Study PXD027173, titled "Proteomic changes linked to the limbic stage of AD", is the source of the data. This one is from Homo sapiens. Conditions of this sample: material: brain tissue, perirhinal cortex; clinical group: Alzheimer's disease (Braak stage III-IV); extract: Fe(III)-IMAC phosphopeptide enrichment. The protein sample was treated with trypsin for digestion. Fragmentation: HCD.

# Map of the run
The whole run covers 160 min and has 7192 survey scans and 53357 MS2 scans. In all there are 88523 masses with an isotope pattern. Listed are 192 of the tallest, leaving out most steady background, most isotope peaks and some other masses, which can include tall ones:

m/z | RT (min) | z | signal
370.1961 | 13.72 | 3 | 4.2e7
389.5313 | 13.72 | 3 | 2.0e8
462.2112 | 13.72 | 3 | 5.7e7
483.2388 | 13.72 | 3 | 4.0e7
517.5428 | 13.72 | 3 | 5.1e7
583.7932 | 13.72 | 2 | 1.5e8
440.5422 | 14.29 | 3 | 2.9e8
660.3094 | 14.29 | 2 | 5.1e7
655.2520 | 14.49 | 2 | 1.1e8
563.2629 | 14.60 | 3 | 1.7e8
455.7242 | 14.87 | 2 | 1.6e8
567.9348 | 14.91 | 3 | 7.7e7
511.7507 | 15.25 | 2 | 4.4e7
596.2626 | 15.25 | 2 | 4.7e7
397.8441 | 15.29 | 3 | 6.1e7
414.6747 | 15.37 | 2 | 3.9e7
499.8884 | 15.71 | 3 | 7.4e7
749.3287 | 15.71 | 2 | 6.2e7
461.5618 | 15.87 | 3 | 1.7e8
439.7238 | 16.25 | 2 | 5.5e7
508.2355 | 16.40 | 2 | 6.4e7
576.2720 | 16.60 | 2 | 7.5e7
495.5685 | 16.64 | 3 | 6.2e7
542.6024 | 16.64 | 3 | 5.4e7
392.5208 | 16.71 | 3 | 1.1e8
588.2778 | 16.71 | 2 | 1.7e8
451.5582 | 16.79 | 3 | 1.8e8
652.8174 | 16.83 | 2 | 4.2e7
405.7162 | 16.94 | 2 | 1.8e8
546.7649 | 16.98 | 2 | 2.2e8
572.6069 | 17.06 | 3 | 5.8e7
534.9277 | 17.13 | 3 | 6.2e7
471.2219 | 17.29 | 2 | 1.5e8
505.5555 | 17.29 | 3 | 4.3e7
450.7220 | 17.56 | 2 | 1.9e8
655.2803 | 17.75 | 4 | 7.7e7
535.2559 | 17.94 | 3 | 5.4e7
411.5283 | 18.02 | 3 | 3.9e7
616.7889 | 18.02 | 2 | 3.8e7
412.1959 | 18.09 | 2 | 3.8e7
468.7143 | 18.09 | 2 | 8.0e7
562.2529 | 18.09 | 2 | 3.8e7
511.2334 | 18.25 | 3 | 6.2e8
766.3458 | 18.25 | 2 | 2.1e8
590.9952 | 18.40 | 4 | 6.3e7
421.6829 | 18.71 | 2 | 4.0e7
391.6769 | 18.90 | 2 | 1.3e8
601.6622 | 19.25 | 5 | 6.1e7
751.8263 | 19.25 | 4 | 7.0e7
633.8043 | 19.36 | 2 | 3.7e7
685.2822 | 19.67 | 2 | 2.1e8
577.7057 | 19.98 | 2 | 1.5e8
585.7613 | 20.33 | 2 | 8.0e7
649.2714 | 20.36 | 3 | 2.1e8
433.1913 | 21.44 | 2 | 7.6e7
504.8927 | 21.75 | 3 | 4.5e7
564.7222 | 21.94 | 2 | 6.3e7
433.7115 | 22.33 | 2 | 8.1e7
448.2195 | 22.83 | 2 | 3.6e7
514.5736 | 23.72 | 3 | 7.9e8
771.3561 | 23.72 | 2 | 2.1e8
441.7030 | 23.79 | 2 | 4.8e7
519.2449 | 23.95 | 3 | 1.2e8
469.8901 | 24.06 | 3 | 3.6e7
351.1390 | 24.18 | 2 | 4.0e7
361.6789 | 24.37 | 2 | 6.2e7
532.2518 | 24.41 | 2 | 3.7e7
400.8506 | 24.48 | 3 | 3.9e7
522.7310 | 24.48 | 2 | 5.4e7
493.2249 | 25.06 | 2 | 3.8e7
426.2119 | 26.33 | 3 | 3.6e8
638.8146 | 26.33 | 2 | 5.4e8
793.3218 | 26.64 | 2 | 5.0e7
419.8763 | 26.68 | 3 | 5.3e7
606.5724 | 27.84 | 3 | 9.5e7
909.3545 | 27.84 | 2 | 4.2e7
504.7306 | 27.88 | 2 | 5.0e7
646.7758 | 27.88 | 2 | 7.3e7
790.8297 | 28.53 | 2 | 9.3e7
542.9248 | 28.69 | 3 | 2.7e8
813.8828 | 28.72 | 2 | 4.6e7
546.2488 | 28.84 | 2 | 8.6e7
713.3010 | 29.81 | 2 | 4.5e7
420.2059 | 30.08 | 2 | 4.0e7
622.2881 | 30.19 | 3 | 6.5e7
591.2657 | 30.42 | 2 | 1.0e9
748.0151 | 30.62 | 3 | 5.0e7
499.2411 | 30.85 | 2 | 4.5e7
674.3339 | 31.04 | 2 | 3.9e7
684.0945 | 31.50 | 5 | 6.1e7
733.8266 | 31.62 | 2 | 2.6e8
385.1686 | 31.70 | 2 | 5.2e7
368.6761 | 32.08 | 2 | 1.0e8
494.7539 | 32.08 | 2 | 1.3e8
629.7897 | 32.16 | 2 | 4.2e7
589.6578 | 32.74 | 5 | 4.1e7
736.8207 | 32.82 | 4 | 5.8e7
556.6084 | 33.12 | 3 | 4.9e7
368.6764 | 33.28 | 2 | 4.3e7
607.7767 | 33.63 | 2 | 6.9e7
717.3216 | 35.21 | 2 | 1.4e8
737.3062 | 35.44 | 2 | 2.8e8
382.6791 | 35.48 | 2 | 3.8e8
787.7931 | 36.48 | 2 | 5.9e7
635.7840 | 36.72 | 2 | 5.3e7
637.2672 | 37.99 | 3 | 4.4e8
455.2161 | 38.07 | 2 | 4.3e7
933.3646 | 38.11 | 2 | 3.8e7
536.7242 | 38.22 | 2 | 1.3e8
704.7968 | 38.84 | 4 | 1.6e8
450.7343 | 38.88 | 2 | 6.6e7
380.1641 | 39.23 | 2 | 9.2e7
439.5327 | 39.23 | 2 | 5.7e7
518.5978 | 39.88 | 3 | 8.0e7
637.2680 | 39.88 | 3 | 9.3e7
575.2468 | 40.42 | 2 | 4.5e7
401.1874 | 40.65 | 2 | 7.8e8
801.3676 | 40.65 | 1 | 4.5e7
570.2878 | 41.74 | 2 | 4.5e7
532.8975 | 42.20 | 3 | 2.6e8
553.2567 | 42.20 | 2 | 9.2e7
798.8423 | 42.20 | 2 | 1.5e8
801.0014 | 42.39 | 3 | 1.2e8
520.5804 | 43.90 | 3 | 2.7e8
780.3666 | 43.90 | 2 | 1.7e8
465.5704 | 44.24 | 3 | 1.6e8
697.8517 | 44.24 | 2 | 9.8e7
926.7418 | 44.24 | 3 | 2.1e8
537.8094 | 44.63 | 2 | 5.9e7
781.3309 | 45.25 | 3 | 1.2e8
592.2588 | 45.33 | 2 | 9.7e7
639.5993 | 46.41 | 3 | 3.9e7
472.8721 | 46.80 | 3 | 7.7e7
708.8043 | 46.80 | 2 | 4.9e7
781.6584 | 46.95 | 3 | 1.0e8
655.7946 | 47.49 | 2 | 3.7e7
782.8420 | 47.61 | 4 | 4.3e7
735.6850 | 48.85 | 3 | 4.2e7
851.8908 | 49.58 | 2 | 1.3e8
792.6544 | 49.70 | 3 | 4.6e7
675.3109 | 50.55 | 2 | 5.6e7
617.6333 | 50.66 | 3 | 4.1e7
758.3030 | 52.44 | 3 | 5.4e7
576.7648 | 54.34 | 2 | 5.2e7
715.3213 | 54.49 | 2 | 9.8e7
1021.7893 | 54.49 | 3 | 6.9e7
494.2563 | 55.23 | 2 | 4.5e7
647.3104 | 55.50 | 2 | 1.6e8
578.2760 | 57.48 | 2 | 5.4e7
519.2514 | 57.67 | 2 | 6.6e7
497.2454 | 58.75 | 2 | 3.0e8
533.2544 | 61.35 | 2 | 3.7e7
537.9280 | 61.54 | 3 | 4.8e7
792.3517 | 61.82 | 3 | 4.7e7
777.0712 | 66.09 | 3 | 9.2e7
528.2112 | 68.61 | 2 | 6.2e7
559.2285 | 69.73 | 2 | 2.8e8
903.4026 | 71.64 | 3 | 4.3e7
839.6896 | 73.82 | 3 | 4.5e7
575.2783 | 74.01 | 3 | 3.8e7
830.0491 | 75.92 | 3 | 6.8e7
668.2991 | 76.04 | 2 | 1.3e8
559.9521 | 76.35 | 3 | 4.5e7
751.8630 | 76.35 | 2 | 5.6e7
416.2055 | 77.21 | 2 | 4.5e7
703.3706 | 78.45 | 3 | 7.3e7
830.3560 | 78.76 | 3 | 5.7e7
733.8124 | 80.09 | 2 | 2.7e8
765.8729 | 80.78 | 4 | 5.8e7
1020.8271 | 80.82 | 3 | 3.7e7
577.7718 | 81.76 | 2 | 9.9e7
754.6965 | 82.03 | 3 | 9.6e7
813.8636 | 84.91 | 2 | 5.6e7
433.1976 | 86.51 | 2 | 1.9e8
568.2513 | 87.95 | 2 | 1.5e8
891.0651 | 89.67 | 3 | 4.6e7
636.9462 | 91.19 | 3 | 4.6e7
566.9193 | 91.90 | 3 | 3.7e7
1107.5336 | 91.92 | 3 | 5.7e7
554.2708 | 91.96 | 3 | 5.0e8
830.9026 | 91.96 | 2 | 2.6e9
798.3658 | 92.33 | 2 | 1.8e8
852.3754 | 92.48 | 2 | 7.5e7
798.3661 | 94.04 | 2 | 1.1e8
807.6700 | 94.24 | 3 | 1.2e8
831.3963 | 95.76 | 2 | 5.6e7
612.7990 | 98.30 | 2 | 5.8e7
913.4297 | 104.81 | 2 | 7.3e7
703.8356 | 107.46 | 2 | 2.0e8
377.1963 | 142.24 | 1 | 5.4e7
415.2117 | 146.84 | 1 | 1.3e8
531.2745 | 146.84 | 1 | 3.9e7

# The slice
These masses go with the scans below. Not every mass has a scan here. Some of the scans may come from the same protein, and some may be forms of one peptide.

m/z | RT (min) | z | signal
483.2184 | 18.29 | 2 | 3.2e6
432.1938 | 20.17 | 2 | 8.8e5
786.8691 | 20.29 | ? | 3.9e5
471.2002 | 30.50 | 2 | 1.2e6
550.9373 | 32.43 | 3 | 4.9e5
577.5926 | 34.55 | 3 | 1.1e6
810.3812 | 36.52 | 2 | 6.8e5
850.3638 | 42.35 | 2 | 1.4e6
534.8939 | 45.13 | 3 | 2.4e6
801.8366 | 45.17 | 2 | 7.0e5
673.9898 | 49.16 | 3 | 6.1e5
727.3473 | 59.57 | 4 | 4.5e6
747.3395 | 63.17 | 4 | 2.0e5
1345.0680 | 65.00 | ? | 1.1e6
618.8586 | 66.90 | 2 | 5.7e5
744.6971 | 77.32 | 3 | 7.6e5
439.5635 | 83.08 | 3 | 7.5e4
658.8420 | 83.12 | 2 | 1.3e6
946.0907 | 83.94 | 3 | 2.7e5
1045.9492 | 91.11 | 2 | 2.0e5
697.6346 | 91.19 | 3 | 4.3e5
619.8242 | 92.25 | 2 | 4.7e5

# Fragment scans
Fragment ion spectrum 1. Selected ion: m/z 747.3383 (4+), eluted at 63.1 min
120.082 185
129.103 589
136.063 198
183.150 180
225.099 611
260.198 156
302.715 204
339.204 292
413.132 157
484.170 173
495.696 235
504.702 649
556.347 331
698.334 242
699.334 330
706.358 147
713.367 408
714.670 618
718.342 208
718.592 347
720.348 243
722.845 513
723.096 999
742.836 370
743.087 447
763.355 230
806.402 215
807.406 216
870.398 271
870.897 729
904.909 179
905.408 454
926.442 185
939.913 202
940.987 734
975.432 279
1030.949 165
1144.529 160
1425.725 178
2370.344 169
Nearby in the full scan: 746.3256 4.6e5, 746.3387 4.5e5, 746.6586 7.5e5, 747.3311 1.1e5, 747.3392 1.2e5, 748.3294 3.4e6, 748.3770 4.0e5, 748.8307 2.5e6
Fragment annotation:
* 260.20 = y2
* 1425.73 = y12
* 713.37 = y12^2
* 940.99 = y16^2
* 225.10 = b2
* 129.10 = y1-H2O
* 504.70 = b9-H3PO4^2
* 722.85 = precursor-H3PO4^4
* 742.84 = precursor-H2O^4
* 743.09 = precursor-NH3^4
* 723.10 = precursor-H3PO4^4 isotope
Best match: SHS(ph)PTHT(ph)PTPETKPPTEDELQQQIK 0.25 or SHS(ph)PTHTPT(ph)PETKPPTEDELQQQIK 0.10 or SHSPTHT(ph)PT(ph)PETKPPTEDELQQQIK 0.10 or SHS(ph)PT(ph)HTPTPETKPPTEDELQQQIK 0.05
The site of the modification is ambiguous.

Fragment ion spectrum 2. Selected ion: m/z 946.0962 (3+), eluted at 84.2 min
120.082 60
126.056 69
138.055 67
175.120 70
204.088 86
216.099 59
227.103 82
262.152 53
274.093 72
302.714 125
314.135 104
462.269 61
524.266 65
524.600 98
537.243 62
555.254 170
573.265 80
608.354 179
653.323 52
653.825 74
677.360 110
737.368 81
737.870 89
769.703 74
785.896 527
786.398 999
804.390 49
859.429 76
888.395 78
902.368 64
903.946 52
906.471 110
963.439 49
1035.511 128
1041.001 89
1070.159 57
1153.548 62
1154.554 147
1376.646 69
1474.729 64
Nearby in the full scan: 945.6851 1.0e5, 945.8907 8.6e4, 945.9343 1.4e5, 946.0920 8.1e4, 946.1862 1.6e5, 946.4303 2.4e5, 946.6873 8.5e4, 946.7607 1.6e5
Fragment annotation:
* 175.12 = y1
* 262.15 = y2
* 462.27 = y4
* 677.36 = y6
* 906.47 = y8
* 1035.51 = y9
* 216.10 = b2
Best match: SQSSEGVSSLSSS(ph)PSNSLETQSQSLSR 0.25 or SQS(ph)SEGVSSLSSSPSNSLETQSQSLSR 0.10 or SQSS(ph)EGVSSLSSSPSNSLETQSQSLSR 0.10 or SQSSEGVSSLSSSPSNS(ph)LETQSQSLSR 0.10
The site of the modification is ambiguous.

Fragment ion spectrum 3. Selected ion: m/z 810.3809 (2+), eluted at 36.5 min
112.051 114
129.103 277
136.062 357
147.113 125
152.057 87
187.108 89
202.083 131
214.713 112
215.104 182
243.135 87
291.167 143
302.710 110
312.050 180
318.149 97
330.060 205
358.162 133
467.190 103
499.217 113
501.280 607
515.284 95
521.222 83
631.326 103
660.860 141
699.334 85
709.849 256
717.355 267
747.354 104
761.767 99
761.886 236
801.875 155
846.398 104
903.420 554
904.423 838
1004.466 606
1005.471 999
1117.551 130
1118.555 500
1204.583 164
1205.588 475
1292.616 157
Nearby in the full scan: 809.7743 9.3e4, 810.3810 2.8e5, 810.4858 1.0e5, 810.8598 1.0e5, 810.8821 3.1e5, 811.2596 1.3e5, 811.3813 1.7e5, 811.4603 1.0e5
Fragment annotation:
* 501.28 = y4
* 846.40 = y7
* 1004.47 = y9
* 1117.55 = y10
* 1204.58 = y11
* 215.10 = b2
* 699.33 = b7-H2O
* 187.11 = a2
* 801.88 = precursor-NH3^2
Best match: VDNSSLTGESEPQTR 0.99

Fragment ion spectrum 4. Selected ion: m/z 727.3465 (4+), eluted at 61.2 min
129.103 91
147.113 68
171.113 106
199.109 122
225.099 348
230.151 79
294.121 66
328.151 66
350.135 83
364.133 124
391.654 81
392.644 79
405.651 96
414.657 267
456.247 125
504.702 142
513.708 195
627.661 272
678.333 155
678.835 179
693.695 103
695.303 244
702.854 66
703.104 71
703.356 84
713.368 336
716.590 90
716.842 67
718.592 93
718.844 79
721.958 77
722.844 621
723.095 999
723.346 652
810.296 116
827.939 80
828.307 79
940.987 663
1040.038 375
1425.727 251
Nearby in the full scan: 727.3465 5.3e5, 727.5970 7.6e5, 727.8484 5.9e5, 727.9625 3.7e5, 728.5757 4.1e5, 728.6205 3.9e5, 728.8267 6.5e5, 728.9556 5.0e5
Fragment annotation:
* 147.11 = y1
* 1425.73 = y12
* 713.37 = y12^2
* 827.94 = y14^2
* 940.99 = y16^2
* 627.66 = y16^3
* 1040.04 = y18^2
* 693.70 = y18^3
* 225.10 = b2
* 364.13 = b6^2
* 828.31 = b7
* 414.66 = b7^2
* 513.71 = b9^2
* 129.10 = y1-H2O
* 294.12 = b3-H3PO4
* 810.30 = b7-H2O
* 405.65 = b7-H2O^2
* 504.70 = b9-H2O^2
* 702.85 = precursor-H3PO4^4
* 722.84 = precursor-H2O^4
* 723.10 = precursor-NH3^4
* 171.11 = int(PT-CO)
* 199.11 = int(PT)
* 230.15 = int(TK)
* 328.15 = int(TPE)
* 456.25 = int(PETK)
* 703.10 = precursor-H3PO4^4 isotope
* 703.36 = precursor-H3PO4^4 2nd isotope
* 723.35 = precursor-NH3^4 isotope
Best match: SHS(ph)PTHTPTPETKPPTEDELQQQIK 0.85

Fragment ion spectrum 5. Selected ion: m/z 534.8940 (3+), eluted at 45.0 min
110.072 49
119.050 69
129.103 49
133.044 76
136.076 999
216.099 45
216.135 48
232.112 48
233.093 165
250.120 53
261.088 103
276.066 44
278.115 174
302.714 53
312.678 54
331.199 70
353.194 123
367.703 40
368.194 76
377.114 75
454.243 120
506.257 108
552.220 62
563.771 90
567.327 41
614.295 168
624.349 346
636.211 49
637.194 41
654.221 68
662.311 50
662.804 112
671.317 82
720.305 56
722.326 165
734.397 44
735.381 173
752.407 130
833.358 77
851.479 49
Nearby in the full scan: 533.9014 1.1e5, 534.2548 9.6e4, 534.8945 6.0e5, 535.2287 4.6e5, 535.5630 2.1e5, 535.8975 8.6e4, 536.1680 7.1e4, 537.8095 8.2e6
Fragment annotation:
* 552.22 = y4
* 722.33 = y6
* 720.31 = y12^2
* 278.12 = b2
* 654.22 = b5
* 129.10 = y1-H2O
* 216.14 = y2-H3PO4
* 353.19 = y3-H3PO4
* 454.24 = y4-H3PO4
* 567.33 = y5-H3PO4
* 624.35 = y6-H3PO4
* 312.68 = y6-H3PO4^2
* 752.41 = y7-H3PO4
* 833.36 = y7-NH3
* 851.48 = y8-H3PO4
* 506.26 = y9-H3PO4^2
* 563.77 = y10-H3PO4^2
* 614.30 = y11-H3PO4^2
* 671.32 = y12-H3PO4^2
* 261.09 = b2-NH3
* 636.21 = b5-H2O
* 637.19 = b5-NH3
* 250.12 = a2
* 216.10 = int(NT)
* 276.07 = int(DC(cam))
* 377.11 = int(TDC(cam))
* 110.07 = immonium H
* 133.04 = immonium C(cam)
* 136.08 = immonium Y
Best match: YNTDC(cam)VQGLTHS(ph)K 0.98

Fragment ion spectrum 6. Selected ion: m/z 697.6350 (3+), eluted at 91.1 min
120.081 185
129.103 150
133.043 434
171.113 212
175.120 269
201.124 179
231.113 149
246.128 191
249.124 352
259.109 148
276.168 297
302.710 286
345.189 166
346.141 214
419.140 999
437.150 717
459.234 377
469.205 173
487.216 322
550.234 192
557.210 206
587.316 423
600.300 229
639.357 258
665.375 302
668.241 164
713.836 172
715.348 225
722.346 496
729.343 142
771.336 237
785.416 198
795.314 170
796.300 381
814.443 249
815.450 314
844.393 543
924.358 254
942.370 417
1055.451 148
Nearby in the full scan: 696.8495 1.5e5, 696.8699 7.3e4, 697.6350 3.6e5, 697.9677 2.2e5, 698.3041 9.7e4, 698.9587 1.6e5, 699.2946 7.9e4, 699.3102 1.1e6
Fragment annotation:
* 175.12 = y1
* 276.17 = y2
* 557.21 = y4
* 942.37 = y7
* 1055.45 = y8
* 771.34 = y13^2
* 437.15 = b3
* 550.23 = b4
* 345.19 = y3-H3PO4
* 459.23 = y4-H3PO4
* 668.24 = y5-NH3
* 715.35 = y6-H3PO4
* 795.31 = y6-H2O
* 796.30 = y6-NH3
* 844.39 = y7-H3PO4
* 924.36 = y7-H2O
* 722.35 = y13-H3PO4^2
* 259.11 = b2-H2O
* 419.14 = b3-H2O
* 249.12 = a2
* 487.22 = int(PTSSN)
* 600.30 = int(PTSSNI)
* 120.08 = immonium F
* 133.04 = immonium C(cam)
Best match: EFC(cam)IPTSSNIEQQNS(ph)TR 0.95

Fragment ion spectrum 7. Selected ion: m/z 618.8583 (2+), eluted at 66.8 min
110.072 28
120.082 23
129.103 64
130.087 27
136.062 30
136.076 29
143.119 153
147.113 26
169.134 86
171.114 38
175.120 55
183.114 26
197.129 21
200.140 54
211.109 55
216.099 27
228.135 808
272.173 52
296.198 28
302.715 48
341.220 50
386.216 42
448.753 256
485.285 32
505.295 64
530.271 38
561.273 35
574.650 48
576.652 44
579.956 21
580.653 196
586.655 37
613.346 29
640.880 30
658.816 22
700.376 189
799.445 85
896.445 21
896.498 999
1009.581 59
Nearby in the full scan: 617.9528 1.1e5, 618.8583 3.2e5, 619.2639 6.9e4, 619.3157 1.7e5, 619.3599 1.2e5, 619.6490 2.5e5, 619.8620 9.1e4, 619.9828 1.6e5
Fragment annotation:
* 175.12 = y1
* 272.17 = y2
* 386.22 = y3
* 485.29 = y4
* 613.35 = y5
* 700.38 = y6
* 799.45 = y7
* 896.50 = y8
* 448.75 = y8^2
* 1009.58 = y9
* 505.30 = y9^2
* 228.14 = b2
* 341.22 = b3
* 211.11 = b2-NH3
* 200.14 = a2
* 169.13 = int(PV-CO)
* 197.13 = int(PV)
* 216.10 = int(SQ)
Best match: LNIPVSQVNPR 0.99

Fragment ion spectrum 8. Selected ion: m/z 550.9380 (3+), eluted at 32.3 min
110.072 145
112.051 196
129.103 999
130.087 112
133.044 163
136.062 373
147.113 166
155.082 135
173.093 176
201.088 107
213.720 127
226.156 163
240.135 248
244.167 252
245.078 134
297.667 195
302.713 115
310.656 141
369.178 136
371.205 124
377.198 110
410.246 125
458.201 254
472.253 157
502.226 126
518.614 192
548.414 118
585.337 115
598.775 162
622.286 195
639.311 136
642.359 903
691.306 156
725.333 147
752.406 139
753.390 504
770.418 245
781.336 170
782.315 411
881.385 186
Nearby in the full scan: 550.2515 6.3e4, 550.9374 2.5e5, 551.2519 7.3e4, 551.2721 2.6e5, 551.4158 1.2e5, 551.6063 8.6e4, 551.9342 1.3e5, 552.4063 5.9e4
Fragment annotation:
* 147.11 = y1
* 371.21 = y3
* 472.25 = y4
* 585.34 = y5
* 642.36 = y6
* 770.42 = y7
* 622.29 = b5
* 782.32 = b6
* 881.39 = b7
* 129.10 = y1-H2O
* 130.09 = y1-NH3
* 752.41 = y7-H2O
* 753.39 = y7-NH3
* 377.20 = y7-NH3^2
* 110.07 = immonium H
* 133.04 = immonium C(cam)
Best match: KYNTDC(cam)VQGLTHSK 0.99

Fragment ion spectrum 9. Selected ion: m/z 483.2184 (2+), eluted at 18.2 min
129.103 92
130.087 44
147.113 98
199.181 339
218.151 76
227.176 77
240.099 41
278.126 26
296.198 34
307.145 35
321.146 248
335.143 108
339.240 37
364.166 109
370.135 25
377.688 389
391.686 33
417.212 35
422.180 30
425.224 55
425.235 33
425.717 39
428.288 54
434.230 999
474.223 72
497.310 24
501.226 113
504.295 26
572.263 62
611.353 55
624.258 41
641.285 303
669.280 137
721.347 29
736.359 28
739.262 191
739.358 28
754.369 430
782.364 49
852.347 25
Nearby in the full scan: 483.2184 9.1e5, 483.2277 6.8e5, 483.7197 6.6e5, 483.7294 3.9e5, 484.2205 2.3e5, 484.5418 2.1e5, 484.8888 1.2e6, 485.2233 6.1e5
Fragment annotation:
* 147.11 = y1
* 307.15 = y2
* 364.17 = y3
* 501.23 = y4
* 572.26 = y5
* 739.26 = y6
* 370.14 = y6^2
* 852.35 = y7
* 227.18 = b2
* 129.10 = y1-H2O
* 130.09 = y1-NH3
* 754.37 = y7-H3PO4
* 377.69 = y7-H3PO4^2
* 296.20 = b3-H3PO4
* 504.30 = b5-H3PO4
* 641.29 = b6-H2O
* 321.15 = b6-H2O^2
* 721.35 = b7-H3PO4
* 199.18 = a2
* 434.23 = precursor-H3PO4^2
Best match: IIS(ph)AHGC(cam)K 0.99

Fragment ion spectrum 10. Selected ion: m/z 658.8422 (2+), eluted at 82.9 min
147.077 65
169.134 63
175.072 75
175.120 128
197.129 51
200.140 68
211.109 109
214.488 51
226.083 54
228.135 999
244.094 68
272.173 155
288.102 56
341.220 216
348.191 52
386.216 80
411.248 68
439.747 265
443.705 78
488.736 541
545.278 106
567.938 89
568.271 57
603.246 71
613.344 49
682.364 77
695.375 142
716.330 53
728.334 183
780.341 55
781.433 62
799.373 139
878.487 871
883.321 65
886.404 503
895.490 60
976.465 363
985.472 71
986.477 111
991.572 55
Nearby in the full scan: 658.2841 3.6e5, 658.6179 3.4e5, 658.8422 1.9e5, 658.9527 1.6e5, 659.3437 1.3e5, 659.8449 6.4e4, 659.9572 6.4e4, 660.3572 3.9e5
Against scan 7, this peptide measures about 79.97 Da heavier. Shared peaks include scan 7's b2, b3, y1, y2, y3 and y5. Moved by the same mass, divided by the ion's charge: scan 7's y6 to 780.34, y8 to 976.47, y8^2 to 488.74, y9^2 to 545.28.
Fragment annotation:
* 175.12 = y1
* 272.17 = y2
* 386.22 = y3
* 613.34 = y5
* 780.34 = y6
* 976.47 = y8
* 488.74 = y8^2
* 545.28 = y9^2
* 228.14 = b2
* 341.22 = b3
* 682.36 = y6-H3PO4
* 781.43 = y7-H3PO4
* 878.49 = y8-H3PO4
* 439.75 = y8-H3PO4^2
* 991.57 = y9-H3PO4
* 211.11 = b2-NH3
* 200.14 = a2
* 169.13 = int(PV-CO)
* 197.13 = int(PV)
Best match: LNIPVS(ph)QVNPR 0.99

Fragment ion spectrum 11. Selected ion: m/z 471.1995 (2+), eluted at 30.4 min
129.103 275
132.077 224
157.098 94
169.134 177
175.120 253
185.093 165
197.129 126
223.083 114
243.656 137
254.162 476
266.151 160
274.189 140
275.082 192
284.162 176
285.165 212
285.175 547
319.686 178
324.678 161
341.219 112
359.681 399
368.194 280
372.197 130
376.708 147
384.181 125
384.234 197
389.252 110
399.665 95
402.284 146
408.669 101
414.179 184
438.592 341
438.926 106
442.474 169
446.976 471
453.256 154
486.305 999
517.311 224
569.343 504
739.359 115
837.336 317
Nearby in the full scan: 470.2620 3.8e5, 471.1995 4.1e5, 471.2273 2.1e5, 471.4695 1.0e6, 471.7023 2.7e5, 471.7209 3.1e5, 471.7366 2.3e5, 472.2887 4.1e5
Fragment annotation:
* 175.12 = y1
* 389.25 = y3
* 486.31 = y4
* 243.66 = y4^2
* 414.18 = y6^2
* 275.08 = b2
* 569.34 = y5-H3PO4
* 285.18 = y5-H3PO4^2
Best match: NC(cam)T(ph)PTLR 0.99

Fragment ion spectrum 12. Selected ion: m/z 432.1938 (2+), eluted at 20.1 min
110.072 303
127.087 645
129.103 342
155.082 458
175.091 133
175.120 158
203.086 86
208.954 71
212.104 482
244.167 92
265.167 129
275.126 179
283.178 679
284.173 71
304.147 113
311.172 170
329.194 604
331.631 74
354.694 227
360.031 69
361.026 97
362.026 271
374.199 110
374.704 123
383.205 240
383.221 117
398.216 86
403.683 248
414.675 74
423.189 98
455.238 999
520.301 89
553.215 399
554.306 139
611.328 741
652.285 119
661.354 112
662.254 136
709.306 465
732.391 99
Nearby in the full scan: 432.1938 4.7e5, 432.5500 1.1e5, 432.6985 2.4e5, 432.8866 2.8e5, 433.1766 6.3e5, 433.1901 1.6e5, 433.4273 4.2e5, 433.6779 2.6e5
Fragment annotation:
* 175.12 = y1
* 329.19 = y3
* 553.22 = y5
* 652.29 = y6
* 709.31 = y7
* 403.68 = y8^2
* 155.08 = b2
* 212.10 = b3
* 311.17 = b4
* 398.22 = y4-H3PO4
* 455.24 = y5-H3PO4
* 554.31 = y6-H3PO4
* 611.33 = y7-H3PO4
* 354.69 = y8-H3PO4^2
* 127.09 = a2
* 283.18 = a4
* 383.21 = precursor-H3PO4^2
* 423.19 = precursor-H2O^2
Best match: GPGVGS(ph)PGR 0.99

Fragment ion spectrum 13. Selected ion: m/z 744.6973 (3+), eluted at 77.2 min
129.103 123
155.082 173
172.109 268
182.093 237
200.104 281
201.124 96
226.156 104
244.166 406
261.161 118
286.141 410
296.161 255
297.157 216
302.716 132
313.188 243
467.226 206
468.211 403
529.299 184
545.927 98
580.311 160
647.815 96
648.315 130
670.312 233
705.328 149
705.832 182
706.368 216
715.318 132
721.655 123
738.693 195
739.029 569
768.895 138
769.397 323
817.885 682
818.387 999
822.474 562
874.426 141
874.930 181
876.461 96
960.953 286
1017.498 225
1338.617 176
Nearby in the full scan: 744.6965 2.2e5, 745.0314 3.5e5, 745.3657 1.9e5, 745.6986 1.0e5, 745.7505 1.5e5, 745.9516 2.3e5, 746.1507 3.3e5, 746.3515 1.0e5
Fragment annotation:
* 244.17 = y2
* 529.30 = y5
* 822.47 = y8
* 1338.62 = y12
* 705.33 = y13^2
* 817.89 = y15^2
* 874.43 = y16^2
* 200.10 = b2
* 313.19 = b3
* 129.10 = y1-H2O
* 226.16 = y2-H2O
* 768.90 = y15-H3PO4^2
* 182.09 = b2-H2O
* 296.16 = b3-NH3
* 467.23 = b5-H2O
* 468.21 = b5-NH3
* 580.31 = b6-H2O
* 876.46 = b9-H2O
* 172.11 = a2
* 738.69 = precursor-H2O^3
* 286.14 = int(LGD)
* 297.16 = int(PQA)
* 705.83 = y13^2 isotope
* 818.39 = y15^2 isotope
* 874.93 = y16^2 isotope
Best match: QALGDIPQAPHDS(ph)PPVSPTPK 0.90

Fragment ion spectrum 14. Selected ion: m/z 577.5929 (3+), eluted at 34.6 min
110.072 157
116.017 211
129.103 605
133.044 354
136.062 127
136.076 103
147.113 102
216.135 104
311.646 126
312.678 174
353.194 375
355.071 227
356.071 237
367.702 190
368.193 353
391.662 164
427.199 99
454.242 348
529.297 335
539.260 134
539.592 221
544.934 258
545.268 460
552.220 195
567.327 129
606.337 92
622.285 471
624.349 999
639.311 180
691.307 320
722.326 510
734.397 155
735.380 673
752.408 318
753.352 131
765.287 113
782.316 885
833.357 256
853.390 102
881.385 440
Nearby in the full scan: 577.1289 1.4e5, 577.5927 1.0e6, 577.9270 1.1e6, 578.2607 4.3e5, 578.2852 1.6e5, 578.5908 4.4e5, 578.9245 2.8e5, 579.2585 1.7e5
Against scan 8, this peptide measures about 79.96 Da heavier. Shared peaks include that scan's b5, b6, b7 and y1. Shifted by that mass: scan 8's y4 to 552.22, y6 to 722.33.
Fragment annotation:
* 147.11 = y1
* 552.22 = y4
* 722.33 = y6
* 622.29 = b5
* 311.65 = b5^2
* 782.32 = b6
* 391.66 = b6^2
* 881.39 = b7
* 129.10 = y1-H2O
* 216.14 = y2-H3PO4
* 353.19 = y3-H3PO4
* 454.24 = y4-H3PO4
* 567.33 = y5-H3PO4
* 624.35 = y6-H3PO4
* 312.68 = y6-H3PO4^2
* 752.41 = y7-H3PO4
* 833.36 = y7-NH3
* 765.29 = b6-NH3
* 853.39 = a7
* 544.93 = precursor-H3PO4^3
* 110.07 = immonium H
* 133.04 = immonium C(cam)
* 136.08 = immonium Y
* 545.27 = precursor-H3PO4^3 isotope
Best match: KYNTDC(cam)VQGLTHS(ph)K 0.98

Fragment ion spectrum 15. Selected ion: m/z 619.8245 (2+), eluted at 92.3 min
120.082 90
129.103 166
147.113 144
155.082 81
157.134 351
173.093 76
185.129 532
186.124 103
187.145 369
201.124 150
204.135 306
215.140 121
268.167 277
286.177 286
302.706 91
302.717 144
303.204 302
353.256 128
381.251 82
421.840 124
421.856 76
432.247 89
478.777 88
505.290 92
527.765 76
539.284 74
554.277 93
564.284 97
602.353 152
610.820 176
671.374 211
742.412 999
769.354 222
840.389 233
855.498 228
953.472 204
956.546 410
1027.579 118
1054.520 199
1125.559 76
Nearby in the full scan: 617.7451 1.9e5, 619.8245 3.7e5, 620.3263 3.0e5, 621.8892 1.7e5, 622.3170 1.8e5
Fragment annotation:
* 147.11 = y1
* 204.14 = y2
* 303.20 = y3
* 432.25 = y4
* 602.35 = y6
* 769.35 = y7
* 840.39 = y8
* 953.47 = y9
* 1054.52 = y10
* 527.77 = y10^2
* 1125.56 = y11
* 185.13 = b2
* 286.18 = b3
* 129.10 = y1-H2O
* 186.12 = y2-H2O
* 671.37 = y7-H3PO4
* 742.41 = y8-H3PO4
* 855.50 = y9-H3PO4
* 956.55 = y10-H3PO4
* 478.78 = y10-H3PO4^2
* 1027.58 = y11-H3PO4
* 554.28 = y11-H2O^2
* 268.17 = b3-H2O
* 381.25 = b4-H2O
* 157.13 = a2
* 610.82 = precursor-H2O^2
* 155.08 = int(AT-H2O)
* 173.09 = int(AT)
* 187.15 = int(TL-CO)
* 215.14 = int(TL)
Best match: IATLAS(ph)GLEVGK 0.99

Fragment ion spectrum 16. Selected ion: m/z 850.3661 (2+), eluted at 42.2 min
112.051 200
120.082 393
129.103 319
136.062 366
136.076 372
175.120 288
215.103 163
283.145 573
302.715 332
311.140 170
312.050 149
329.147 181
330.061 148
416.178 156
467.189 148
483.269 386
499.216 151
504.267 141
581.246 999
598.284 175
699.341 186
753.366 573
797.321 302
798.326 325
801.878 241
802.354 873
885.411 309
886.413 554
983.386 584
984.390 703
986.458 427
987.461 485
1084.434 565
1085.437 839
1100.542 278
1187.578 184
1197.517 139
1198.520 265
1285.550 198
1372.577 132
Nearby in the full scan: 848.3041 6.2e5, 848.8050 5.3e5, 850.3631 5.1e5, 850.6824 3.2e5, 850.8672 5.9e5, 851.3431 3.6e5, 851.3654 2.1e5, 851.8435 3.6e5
Compared with scan 3, this peptide measures about 79.97 Da heavier. Shared peaks include that scan's b2. Moved by the same mass: that scan's y4 to 581.25, y9 to 1084.43, y10 to 1197.52.
Fragment annotation:
* 175.12 = y1
* 581.25 = y4
* 797.32 = y6
* 983.39 = y8
* 1084.43 = y9
* 1197.52 = y10
* 215.10 = b2
* 329.15 = b3
* 416.18 = b4
* 483.27 = y4-H3PO4
* 986.46 = y9-H3PO4
* 311.14 = b3-H2O
* 598.28 = b6-H2O
* 1198.52 = b12-H2O
* 984.39 = y8 isotope
* 987.46 = y9-H3PO4 isotope
Best match: VDNSSLTGESEPQT(ph)R 0.99

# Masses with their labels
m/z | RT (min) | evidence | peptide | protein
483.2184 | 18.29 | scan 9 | IIS(ph)AHGC(cam)K | ATP1A3
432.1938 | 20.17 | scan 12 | GPGVGS(ph)PGR | ARHGEF25
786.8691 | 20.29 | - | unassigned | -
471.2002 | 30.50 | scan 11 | NC(cam)T(ph)PTLR | RGS7
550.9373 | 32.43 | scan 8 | KYNTDC(cam)VQGLTHSK | ATP1A3
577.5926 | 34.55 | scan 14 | KYNTDC(cam)VQGLTHS(ph)K | ATP1A3
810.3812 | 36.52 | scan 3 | VDNSSLTGESEPQTR | ATP1A3 (or a close relative)
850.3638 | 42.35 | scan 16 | VDNSSLTGESEPQT(ph)R | ATP1A3 (or a close relative)
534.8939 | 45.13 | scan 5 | YNTDC(cam)VQGLTHS(ph)K | ATP1A3
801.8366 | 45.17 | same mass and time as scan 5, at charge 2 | YNTDC(cam)VQGLTHS(ph)K | ATP1A3
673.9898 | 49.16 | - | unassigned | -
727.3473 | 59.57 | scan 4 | SHS(ph)PTHTPTPETKPPTEDELQQQIK | RGS7
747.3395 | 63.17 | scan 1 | SHS(ph)PTHT(ph)PTPETKPPTEDELQQQIK (only a guess) | RGS7, if the peptide is right
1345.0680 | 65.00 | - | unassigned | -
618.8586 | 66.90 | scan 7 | LNIPVSQVNPR | ATP1A3 (or a close relative)
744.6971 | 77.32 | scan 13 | QALGDIPQAPHDS(ph)PPVSPTPK | ARHGEF25
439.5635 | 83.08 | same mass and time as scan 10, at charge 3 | LNIPVS(ph)QVNPR | ATP1A3 (or a close relative)
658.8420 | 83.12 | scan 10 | LNIPVS(ph)QVNPR | ATP1A3 (or a close relative)
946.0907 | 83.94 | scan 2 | SQSSEGVSSLSSS(ph)PSNSLETQSQSLSR (only a guess) | UBE4B, if the peptide is right
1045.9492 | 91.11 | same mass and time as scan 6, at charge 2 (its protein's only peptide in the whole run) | EFC(cam)IPTSSNIEQQNS(ph)TR | OPRM1 (rests on one peptide)
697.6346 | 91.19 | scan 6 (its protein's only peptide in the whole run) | EFC(cam)IPTSSNIEQQNS(ph)TR | OPRM1 (rests on one peptide)
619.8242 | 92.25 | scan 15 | IATLAS(ph)GLEVGK | ATP1A3

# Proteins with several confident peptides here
- Scans 3, 5, 7, 8, 9, 10, 14, 15 and 16: 6 peptides of Sodium/potassium-transporting ATPase subunit alpha-3 (ATP1A3, P13637). These scans cover residues 44-57, 195-217, 260-271 and 638-648 of its 1013 residues. 2 of the peptides could also come from a close relative.
- Scans 4 and 11: 2 peptides of Regulator of G-protein signaling 7 (RGS7, P49802). These scans cover residues 239-263 and 483-489 of its 495 residues. Scan 1 may belong here too.
- Scans 12 and 13: 2 peptides of Rho guanine nucleotide exchange factor 25 (ARHGEF25, Q86VW2). These scans cover residues 496-504 and 544-564 of its 580 residues.